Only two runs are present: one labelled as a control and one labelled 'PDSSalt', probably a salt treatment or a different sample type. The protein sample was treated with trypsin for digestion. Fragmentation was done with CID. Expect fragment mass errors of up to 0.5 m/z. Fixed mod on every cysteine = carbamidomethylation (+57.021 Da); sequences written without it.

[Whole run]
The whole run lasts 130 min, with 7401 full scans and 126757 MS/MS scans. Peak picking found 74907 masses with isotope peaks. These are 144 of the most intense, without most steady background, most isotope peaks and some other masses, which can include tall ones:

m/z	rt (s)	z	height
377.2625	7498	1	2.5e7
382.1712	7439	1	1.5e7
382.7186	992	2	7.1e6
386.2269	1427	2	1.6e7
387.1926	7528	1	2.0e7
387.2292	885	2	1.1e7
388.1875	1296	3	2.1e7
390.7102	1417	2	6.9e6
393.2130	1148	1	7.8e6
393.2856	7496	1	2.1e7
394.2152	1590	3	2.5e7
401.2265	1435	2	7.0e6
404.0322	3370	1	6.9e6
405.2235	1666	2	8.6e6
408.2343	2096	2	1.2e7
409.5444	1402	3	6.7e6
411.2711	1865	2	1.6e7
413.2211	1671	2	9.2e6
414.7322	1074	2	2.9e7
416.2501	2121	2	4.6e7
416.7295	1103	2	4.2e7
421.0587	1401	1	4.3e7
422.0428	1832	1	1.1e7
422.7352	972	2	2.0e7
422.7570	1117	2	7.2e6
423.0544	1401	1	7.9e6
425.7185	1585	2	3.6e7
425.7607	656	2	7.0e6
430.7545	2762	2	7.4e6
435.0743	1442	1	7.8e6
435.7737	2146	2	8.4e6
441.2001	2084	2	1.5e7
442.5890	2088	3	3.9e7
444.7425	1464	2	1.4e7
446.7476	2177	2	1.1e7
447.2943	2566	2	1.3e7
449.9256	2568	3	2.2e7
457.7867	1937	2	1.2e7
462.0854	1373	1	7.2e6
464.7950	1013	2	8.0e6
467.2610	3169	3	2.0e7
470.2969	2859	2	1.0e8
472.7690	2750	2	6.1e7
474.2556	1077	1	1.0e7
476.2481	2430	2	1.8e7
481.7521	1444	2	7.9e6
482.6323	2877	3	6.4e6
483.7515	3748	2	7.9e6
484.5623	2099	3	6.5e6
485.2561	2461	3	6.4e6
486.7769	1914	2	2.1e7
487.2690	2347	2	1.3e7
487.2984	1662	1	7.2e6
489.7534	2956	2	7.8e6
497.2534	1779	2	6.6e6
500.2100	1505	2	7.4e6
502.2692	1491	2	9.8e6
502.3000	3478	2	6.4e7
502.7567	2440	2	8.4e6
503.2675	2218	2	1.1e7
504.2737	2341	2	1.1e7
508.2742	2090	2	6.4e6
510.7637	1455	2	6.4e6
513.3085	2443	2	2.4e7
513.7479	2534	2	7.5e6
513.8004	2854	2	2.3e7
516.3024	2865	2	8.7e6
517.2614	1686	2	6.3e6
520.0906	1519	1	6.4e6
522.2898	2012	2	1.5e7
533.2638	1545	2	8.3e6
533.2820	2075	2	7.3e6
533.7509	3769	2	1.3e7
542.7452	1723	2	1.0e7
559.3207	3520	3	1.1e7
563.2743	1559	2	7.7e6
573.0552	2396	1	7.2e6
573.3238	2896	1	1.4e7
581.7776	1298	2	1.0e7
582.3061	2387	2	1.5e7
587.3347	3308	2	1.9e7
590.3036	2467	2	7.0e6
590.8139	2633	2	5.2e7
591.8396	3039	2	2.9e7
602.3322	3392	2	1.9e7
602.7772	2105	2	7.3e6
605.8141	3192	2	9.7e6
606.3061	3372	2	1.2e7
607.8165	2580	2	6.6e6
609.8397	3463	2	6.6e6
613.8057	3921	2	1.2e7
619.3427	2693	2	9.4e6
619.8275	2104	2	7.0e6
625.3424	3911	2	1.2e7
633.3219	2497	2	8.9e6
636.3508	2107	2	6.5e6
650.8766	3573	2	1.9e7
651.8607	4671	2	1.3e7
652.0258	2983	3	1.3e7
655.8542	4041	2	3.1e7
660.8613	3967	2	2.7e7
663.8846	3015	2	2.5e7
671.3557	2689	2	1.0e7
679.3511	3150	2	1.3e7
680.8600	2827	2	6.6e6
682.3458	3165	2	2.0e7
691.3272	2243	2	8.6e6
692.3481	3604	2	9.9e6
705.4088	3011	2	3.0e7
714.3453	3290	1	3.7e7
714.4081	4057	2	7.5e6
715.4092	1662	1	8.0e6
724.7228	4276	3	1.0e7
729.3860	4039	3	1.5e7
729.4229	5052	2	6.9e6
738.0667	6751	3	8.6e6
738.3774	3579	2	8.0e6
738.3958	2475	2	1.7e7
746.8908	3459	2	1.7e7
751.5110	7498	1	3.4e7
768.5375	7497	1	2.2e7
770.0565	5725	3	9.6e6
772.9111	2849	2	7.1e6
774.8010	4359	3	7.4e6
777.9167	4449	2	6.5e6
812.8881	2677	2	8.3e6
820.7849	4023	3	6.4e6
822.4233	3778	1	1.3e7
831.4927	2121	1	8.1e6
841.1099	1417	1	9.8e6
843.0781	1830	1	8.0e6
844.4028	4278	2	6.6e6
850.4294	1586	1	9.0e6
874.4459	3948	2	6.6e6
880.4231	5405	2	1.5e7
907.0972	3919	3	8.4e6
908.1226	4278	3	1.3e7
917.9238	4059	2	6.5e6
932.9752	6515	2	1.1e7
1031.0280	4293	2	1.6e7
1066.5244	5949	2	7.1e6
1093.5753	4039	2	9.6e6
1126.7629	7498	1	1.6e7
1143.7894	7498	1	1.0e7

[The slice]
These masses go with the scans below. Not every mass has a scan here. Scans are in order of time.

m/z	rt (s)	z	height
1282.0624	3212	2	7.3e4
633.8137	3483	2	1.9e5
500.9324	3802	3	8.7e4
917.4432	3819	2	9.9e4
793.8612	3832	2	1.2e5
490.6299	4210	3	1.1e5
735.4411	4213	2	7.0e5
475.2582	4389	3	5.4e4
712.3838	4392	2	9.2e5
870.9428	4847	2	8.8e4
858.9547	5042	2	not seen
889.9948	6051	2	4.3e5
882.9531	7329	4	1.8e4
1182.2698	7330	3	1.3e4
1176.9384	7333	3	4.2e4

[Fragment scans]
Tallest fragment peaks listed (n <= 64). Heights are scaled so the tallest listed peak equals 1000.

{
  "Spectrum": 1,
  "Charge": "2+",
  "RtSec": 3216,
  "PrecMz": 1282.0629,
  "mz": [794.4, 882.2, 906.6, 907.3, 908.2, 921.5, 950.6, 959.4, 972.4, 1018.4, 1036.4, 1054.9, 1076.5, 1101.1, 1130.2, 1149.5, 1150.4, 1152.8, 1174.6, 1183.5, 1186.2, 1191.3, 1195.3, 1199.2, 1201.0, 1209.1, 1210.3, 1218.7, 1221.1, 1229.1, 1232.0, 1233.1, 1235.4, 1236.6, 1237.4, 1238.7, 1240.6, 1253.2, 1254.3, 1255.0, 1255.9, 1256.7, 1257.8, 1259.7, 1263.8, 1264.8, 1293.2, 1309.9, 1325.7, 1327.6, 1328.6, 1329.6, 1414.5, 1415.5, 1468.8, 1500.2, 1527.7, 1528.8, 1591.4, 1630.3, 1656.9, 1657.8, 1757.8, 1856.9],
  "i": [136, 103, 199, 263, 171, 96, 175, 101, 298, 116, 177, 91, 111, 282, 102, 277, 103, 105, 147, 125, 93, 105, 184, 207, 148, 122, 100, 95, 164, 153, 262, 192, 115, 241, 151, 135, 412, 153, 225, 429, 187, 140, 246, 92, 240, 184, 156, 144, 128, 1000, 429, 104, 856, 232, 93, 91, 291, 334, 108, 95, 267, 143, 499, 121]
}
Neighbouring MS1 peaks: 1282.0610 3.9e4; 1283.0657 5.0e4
Leading candidate: EVYEGEVTELSPEESESSTGGYGK
Conf.: strong, 90%
Not ruled out: none in contention
Peaks accounted for:
m/z 907.3: b_8
m/z 908.2: b_8 isotope
m/z 972.4: y_10
m/z 1018.4: b_9-H2O
m/z 1036.4: b_9
m/z 1149.5: b_10
m/z 1150.4: b_10 isotope
m/z 1236.6: b_11
m/z 1327.6: y_13
m/z 1328.6: y_13 isotope
m/z 1414.5: y_14
m/z 1415.5: y_14 isotope
m/z 1527.7: y_15
m/z 1528.8: y_15 isotope
m/z 1656.9: y_16
m/z 1657.8: y_16 isotope
m/z 1757.8: y_17
m/z 1856.9: y_18

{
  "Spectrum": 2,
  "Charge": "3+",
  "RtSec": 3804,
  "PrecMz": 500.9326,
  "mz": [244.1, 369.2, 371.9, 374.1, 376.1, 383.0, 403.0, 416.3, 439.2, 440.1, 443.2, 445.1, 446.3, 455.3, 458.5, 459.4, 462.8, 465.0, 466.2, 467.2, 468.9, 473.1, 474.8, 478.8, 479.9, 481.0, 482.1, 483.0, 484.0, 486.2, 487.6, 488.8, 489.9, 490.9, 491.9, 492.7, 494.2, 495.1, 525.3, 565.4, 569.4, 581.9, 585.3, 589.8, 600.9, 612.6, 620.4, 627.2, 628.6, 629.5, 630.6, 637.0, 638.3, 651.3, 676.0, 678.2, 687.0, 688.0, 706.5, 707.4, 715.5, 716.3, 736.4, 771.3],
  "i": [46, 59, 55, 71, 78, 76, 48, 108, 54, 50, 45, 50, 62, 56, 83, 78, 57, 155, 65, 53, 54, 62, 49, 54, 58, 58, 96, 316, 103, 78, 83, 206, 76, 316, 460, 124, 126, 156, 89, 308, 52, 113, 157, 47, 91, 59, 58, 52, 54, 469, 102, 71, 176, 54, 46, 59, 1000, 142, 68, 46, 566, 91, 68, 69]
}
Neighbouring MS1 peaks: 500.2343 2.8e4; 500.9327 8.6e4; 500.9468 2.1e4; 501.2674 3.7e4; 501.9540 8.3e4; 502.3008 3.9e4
Leading candidate: AGDGAFHFIVEIPK
Conf.: very strong, 99%
Not ruled out: none in contention
Peaks accounted for:
m/z 458.5: y_12+++ or b_9++
m/z 486.2: y_4
m/z 491.9: y_8++
m/z 495.1: precursor-H2O+++
m/z 565.4: y_9++
m/z 585.3: y_5
m/z 600.9: y_10++
m/z 629.5: y_11++ or b_12++
m/z 638.3: b_7-H2O
m/z 687.0: y_12++
m/z 715.5: y_13++

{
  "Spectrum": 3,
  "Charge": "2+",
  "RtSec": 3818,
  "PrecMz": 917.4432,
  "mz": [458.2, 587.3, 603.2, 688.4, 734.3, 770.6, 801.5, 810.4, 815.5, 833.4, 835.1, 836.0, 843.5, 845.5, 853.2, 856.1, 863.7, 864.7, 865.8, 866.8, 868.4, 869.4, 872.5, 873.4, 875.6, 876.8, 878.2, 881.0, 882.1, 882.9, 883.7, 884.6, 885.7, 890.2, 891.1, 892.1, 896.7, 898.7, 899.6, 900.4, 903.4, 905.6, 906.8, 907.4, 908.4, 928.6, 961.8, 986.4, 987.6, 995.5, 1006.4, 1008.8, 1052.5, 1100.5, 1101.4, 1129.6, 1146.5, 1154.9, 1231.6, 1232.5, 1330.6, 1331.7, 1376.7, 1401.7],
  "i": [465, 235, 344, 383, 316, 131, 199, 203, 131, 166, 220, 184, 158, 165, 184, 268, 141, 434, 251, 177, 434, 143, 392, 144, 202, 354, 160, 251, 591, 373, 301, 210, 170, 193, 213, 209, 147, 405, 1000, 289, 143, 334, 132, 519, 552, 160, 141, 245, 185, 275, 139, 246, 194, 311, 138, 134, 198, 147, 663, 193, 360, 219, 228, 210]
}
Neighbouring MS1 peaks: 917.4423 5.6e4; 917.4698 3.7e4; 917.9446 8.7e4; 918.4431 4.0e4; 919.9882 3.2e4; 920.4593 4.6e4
Leading candidate: FGDIAVMNNALTEGPER
Conf.: very strong, 99%
Not ruled out: none in contention
Peaks accounted for:
m/z 458.2: y_4
m/z 587.3: y_5
m/z 603.2: b_6
m/z 688.4: y_6
m/z 734.3: b_7
m/z 801.5: y_7
m/z 815.5: y_15++
m/z 872.5: y_8
m/z 873.4: y_8 isotope
m/z 908.4: precursor-H2O++
m/z 986.4: y_9
m/z 987.6: y_9 isotope
m/z 1100.5: y_10
m/z 1101.4: y_10 isotope
m/z 1129.6: b_11-NH3
m/z 1146.5: b_11
m/z 1231.6: y_11
m/z 1232.5: y_11 isotope
m/z 1330.6: y_12
m/z 1331.7: y_12 isotope
m/z 1376.7: b_13
m/z 1401.7: y_13

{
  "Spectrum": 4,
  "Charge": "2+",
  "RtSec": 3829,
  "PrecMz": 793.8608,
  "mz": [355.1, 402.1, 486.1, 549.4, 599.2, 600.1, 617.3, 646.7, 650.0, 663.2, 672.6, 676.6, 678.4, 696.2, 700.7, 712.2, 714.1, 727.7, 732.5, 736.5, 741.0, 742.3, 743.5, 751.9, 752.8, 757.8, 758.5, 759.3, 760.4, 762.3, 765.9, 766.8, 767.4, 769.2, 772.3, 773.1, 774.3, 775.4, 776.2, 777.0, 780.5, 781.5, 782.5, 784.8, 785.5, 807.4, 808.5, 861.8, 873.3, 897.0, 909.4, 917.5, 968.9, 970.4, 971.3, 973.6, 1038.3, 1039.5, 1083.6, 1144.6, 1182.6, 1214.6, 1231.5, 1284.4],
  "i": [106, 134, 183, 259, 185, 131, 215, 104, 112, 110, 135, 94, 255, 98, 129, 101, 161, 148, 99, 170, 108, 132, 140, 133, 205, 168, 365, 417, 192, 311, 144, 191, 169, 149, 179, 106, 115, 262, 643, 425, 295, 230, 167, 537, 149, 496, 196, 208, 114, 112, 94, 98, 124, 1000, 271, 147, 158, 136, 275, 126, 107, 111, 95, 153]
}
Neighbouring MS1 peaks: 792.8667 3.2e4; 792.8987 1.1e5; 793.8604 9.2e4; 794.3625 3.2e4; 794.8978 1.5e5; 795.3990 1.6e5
Leading candidate: EDQMLYEEFVQR
Conf.: very strong, 99%
Not ruled out: none in contention
Peaks accounted for:
m/z 355.1: b_3-H2O
m/z 549.4: y_4
m/z 599.2: b_5-H2O
m/z 617.3: b_5
m/z 678.4: y_5
m/z 762.3: b_6-H2O
m/z 784.8: precursor-H2O++
m/z 807.4: y_6
m/z 808.5: y_6 isotope
m/z 909.4: b_7
m/z 970.4: y_7
m/z 971.3: y_7 isotope
m/z 1083.6: y_8
m/z 1214.6: y_9

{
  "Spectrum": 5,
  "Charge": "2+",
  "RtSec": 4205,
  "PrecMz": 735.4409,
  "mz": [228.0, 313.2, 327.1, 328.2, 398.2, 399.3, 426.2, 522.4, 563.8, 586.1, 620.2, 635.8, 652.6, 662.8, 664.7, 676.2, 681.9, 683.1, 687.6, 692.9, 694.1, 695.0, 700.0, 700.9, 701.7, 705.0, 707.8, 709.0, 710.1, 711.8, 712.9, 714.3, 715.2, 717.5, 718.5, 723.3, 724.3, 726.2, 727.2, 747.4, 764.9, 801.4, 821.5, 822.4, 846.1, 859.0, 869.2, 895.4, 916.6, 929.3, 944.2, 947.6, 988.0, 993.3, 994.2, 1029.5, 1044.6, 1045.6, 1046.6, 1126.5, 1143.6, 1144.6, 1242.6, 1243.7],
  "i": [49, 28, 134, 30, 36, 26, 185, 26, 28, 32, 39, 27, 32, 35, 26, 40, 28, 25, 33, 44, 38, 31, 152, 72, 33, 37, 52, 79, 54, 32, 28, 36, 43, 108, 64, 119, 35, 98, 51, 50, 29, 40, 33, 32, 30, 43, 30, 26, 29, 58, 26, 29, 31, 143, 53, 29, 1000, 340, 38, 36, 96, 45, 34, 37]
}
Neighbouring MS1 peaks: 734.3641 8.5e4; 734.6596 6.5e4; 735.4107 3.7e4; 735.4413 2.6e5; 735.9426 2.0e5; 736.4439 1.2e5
Leading candidate: LNVVPTVTMLGVVK
Conf.: strong, 90%
Not ruled out: none in contention
Peaks accounted for:
m/z 327.1: b_3
m/z 398.2: a_4
m/z 426.2: b_4
m/z 723.3: b_7
m/z 724.3: b_7 isotope
m/z 726.2: precursor-H2O++
m/z 747.4: y_7
m/z 947.6: y_9
m/z 1044.6: y_10
m/z 1045.6: y_10 isotope
m/z 1143.6: y_11
m/z 1144.6: y_11 isotope
m/z 1242.6: y_12

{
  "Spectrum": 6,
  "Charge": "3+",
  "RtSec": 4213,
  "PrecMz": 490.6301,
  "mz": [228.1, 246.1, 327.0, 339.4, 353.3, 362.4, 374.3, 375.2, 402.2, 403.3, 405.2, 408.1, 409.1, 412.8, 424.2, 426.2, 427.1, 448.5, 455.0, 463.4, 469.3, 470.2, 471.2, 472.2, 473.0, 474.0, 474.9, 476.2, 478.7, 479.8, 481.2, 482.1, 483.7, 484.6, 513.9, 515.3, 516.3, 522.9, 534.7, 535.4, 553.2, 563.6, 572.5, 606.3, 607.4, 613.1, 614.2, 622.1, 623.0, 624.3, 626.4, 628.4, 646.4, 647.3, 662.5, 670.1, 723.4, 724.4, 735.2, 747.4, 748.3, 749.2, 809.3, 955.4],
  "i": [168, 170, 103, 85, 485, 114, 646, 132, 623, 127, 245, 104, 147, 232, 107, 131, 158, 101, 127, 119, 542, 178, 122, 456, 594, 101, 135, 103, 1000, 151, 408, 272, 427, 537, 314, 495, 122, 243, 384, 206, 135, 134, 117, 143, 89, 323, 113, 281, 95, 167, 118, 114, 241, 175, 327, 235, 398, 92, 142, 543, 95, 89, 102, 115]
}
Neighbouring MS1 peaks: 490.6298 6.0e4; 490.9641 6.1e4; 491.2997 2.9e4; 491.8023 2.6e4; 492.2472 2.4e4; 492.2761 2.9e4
The same neutral mass as scan 5, in a different charge state and at about the same time. The peaks in common include that scan's b_4, b_7 and y_7.
Leading candidate: LNVVPTVTMLGVVK
Conf.: very strong, 99%
Not ruled out: none in contention
Peaks accounted for:
m/z 228.1: b_2 or y_2-H2O
m/z 246.1: y_2
m/z 353.3: b_7-H2O++
m/z 362.4: b_7++
m/z 374.3: y_7++
m/z 402.2: y_4
m/z 403.3: y_4 isotope
m/z 412.8: b_8++
m/z 424.2: y_8++
m/z 426.2: b_4
m/z 469.3: b_9-H2O++
m/z 478.7: b_9++
m/z 484.6: precursor-H2O+++
m/z 515.3: y_5
m/z 516.3: y_5 isotope
m/z 522.9: y_10++
m/z 534.7: b_10++
m/z 572.5: y_11++
m/z 606.3: b_6-H2O
m/z 613.1: b_12++
m/z 622.1: y_12++
m/z 624.3: b_6
m/z 646.4: y_6
m/z 662.5: b_13++
m/z 723.4: b_7
m/z 724.4: b_7 isotope
m/z 747.4: y_7
m/z 748.3: y_7 isotope
m/z 955.4: b_9

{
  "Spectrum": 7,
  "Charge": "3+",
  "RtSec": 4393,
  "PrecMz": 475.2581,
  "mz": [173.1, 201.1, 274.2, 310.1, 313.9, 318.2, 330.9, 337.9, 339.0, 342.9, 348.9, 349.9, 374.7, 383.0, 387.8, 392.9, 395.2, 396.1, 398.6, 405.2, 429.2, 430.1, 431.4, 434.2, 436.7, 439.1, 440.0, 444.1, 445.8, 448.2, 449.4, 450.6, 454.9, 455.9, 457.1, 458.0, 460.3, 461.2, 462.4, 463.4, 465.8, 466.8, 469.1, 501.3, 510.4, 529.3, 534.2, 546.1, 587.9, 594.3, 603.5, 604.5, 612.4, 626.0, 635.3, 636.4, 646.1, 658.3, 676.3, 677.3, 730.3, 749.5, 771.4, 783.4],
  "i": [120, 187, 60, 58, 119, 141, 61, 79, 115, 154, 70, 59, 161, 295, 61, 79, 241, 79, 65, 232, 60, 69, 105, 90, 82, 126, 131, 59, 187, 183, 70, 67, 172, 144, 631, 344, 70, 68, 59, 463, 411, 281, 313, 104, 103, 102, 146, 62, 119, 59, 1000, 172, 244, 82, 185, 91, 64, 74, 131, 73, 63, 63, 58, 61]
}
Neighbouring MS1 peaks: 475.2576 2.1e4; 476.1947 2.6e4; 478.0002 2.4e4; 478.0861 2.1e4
Leading candidate: SINTLFLTEMVR
Conf.: very strong, 99%
Not ruled out: none in contention
Peaks accounted for:
m/z 173.1: a_2
m/z 201.1: b_2
m/z 274.2: y_2
m/z 318.2: y_5++
m/z 339.0: b_6++
m/z 374.7: y_6++
m/z 395.2: b_7++
m/z 405.2: y_3
m/z 436.7: b_8-H2O++
m/z 445.8: b_8++
m/z 448.2: y_7++
m/z 501.3: a_5 or b_9-H2O++
m/z 510.4: b_9++
m/z 529.3: b_5
m/z 534.2: y_4
m/z 603.5: y_10-H2O++
m/z 612.4: y_10++
m/z 635.3: y_5
m/z 636.4: y_5 isotope
m/z 658.3: b_6-H2O
m/z 676.3: b_6
m/z 677.3: b_6 isotope
m/z 771.4: b_7-H2O

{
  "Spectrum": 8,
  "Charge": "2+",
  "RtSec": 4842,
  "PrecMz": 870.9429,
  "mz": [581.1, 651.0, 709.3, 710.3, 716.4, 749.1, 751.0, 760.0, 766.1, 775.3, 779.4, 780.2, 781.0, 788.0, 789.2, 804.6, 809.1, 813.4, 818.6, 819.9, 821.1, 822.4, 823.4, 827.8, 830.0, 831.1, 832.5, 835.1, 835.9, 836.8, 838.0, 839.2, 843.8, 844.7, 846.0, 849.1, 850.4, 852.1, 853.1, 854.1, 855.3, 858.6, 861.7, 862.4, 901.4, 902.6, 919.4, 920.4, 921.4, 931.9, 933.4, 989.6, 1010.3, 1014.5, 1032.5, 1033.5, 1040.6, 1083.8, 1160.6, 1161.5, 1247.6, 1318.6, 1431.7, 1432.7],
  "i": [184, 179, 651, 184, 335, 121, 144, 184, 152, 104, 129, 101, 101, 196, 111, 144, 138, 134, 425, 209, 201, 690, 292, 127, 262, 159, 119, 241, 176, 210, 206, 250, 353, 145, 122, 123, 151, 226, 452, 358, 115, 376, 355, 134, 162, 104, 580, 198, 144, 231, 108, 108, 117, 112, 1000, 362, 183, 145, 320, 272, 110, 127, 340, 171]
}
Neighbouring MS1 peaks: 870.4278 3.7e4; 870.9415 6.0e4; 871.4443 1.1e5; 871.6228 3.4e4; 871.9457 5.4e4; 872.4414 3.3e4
Leading candidate: LGAGEYQTVIGASAISGF
Conf.: strong, 90%
Not ruled out: none in contention
Peaks accounted for:
m/z 581.1: y_6
m/z 709.3: y_8
m/z 710.3: y_8 isotope
m/z 822.4: y_9
m/z 823.4: y_9 isotope
m/z 861.7: precursor-H2O++
m/z 901.4: b_9-H2O
m/z 902.6: b_9-H2O isotope
m/z 919.4: b_9
m/z 920.4: b_9 isotope
m/z 1014.5: b_10-H2O
m/z 1032.5: b_10
m/z 1033.5: b_10 isotope
m/z 1160.6: b_12
m/z 1161.5: b_12 isotope
m/z 1247.6: b_13
m/z 1318.6: b_14
m/z 1431.7: b_15
m/z 1432.7: b_15 isotope

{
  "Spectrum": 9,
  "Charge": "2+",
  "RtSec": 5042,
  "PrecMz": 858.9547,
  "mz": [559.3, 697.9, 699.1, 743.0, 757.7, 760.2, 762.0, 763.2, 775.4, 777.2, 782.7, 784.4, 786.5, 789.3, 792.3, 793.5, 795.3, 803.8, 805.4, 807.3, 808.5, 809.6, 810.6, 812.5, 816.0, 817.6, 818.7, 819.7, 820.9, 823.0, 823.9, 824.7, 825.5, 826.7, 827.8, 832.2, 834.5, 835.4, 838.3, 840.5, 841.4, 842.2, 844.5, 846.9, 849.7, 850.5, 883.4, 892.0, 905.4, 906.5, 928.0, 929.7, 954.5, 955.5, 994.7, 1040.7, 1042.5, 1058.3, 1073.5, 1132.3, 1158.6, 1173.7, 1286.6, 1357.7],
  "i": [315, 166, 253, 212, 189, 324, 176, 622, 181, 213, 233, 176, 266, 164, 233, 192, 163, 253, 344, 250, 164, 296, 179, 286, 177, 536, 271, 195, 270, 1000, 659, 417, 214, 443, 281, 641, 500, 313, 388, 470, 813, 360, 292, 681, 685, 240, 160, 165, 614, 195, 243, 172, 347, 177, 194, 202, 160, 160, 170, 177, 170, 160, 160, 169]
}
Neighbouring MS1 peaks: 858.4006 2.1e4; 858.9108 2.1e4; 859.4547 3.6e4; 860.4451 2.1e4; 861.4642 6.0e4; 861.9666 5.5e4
Leading candidate: DATLNALIAAGFGAAGQR
Conf.: strong, 85%
Not ruled out: DATLNALLAAGFGAAGQR (very weak, 5%)
Leucine and isoleucine cannot be told apart here.
Fragments explained for the first candidate:
m/z 559.3: y_6
m/z 784.4: a_8
m/z 812.5: b_8
m/z 834.5: y_9
m/z 835.4: y_9 isotope
m/z 849.7: precursor-H2O++
m/z 883.4: b_9
m/z 905.4: y_10
m/z 906.5: y_10 isotope
m/z 954.5: b_10
m/z 955.5: b_10 isotope
m/z 1158.6: b_12
m/z 1286.6: b_14
m/z 1357.7: b_15

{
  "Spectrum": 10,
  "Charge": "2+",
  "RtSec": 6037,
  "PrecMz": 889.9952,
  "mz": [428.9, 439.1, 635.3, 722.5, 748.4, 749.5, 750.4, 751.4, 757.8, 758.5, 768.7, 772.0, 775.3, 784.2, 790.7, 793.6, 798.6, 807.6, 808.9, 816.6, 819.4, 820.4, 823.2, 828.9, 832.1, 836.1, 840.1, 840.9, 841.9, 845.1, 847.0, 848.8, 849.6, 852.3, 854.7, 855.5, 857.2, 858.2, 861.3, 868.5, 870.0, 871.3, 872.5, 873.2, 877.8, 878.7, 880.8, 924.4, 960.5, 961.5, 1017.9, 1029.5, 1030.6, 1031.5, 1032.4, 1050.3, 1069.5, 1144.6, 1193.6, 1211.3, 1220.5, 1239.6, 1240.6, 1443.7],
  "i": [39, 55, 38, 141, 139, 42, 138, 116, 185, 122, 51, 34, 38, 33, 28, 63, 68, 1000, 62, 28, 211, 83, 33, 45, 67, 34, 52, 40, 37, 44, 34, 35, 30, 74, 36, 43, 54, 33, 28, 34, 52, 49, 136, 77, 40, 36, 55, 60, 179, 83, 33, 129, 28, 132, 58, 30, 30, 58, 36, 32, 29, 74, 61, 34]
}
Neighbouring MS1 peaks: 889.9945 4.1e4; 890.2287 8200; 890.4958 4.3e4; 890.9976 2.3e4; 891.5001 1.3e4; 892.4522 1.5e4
Leading candidate: none found

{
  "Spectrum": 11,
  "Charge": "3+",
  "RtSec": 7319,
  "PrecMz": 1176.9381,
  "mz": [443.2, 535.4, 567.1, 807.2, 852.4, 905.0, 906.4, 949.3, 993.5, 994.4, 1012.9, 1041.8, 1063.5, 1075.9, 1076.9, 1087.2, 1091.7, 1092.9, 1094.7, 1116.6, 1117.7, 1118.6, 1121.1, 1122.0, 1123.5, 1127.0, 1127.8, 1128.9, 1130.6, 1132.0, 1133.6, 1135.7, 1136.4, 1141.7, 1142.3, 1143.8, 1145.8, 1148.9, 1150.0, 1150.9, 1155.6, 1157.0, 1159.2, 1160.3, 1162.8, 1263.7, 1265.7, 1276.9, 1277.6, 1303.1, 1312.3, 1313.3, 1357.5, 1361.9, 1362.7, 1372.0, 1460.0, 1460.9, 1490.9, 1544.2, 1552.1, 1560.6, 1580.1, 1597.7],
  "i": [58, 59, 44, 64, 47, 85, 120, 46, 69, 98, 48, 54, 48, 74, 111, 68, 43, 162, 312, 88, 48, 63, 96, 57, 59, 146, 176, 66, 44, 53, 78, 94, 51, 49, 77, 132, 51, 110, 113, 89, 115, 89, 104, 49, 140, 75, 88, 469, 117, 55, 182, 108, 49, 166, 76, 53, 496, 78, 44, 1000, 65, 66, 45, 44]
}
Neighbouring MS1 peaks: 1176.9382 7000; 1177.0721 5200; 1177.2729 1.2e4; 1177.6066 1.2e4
Leading candidate: [Acetyl]-AEEAPAPVVAPAEAPTPVLGEPMDLMTALQLVMK
Conf.: strong, 90%
Not ruled out: none in contention
Peaks accounted for:
m/z 443.2: b_4
m/z 807.2: b_8
m/z 906.4: b_9
m/z 993.5: y_18++
m/z 1092.9: y_20++
m/z 1130.6: y_10-NH3
m/z 1145.8: b_12
m/z 1276.9: y_24++
m/z 1312.3: y_25++
m/z 1361.9: y_26++
m/z 1460.0: y_28++
m/z 1490.9: y_13
m/z 1544.2: y_30++

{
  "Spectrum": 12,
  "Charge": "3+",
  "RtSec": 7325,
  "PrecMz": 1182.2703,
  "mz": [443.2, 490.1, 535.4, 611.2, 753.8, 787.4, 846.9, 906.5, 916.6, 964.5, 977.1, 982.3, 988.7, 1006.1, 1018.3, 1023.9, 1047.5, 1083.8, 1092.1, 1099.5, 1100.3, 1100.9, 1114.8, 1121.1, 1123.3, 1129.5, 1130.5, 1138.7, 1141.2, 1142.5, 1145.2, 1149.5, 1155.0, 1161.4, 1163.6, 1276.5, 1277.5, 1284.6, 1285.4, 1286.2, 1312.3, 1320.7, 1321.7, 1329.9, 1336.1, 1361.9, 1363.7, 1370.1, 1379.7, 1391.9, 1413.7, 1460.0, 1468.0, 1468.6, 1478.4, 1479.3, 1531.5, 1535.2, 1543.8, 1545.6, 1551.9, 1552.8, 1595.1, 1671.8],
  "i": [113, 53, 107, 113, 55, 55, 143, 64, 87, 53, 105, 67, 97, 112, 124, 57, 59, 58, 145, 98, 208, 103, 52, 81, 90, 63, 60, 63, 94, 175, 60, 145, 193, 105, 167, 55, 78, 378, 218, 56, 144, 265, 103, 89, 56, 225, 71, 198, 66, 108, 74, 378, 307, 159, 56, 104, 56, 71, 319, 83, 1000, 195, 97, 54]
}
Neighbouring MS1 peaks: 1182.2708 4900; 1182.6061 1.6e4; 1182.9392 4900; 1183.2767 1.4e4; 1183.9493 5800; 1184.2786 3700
Compared with scan 11, the neutral mass is about 16.00 Da heavier. The peaks in common include that scan's b_4 and b_9. Moved by the same mass, divided by the ion's charge: that scan's y_20++ to 1100.9, y_24++ to 1284.6, y_26++ to 1370.1, y_28++ to 1468.0, y_30++ to 1551.9.
Leading candidate: [Acetyl]-AEEAPAPVVAPAEAPTPVLGEPMDLM[Oxidation]TALQLVMK
Conf.: moderate, 65%
Not ruled out: [Acetyl]-AEEAPAPVVAPAEAPTPVLGEPM[Oxidation]DLMTALQLVMK (very weak, 15%); [Acetyl]-AEEAPAPVVAPAEAPTPVLGEPMDLMTALQLVM[Oxidation]K (very weak, 10%)
The site of the modification is ambiguous.
Fragments explained for the first candidate:
m/z 443.2: b_4
m/z 490.1: y_4
m/z 611.2: b_6
m/z 753.8: y_13++
m/z 846.9: y_15++
m/z 906.5: b_9
m/z 1100.9: y_20++
m/z 1163.6: y_10
m/z 1284.6: y_24++
m/z 1370.1: y_26++
m/z 1468.0: y_28++
m/z 1543.8: b_16
m/z 1551.9: y_30++

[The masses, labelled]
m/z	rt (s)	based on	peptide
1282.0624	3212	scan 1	EVYEGEVTELSPEESESSTGGYGK
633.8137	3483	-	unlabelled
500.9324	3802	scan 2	AGDGAFHFIVEIPK
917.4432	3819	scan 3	FGDIAVMNNALTEGPER
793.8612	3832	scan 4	EDQMLYEEFVQR
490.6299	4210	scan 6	LNVVPTVTMLGVVK
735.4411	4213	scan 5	LNVVPTVTMLGVVK
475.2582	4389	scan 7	SINTLFLTEMVR
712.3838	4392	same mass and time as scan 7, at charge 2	SINTLFLTEMVR
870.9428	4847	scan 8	LGAGEYQTVIGASAISGF
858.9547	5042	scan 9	DATLNALIAAGFGAAGQR
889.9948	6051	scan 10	unlabelled
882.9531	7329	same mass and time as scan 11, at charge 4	[Acetyl]-AEEAPAPVVAPAEAPTPVLGEPMDLMTALQLVMK
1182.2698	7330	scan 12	[Acetyl]-AEEAPAPVVAPAEAPTPVLGEPMDLM[Oxidation]TALQLVMK (site uncertain)
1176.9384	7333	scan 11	[Acetyl]-AEEAPAPVVAPAEAPTPVLGEPMDLMTALQLVMK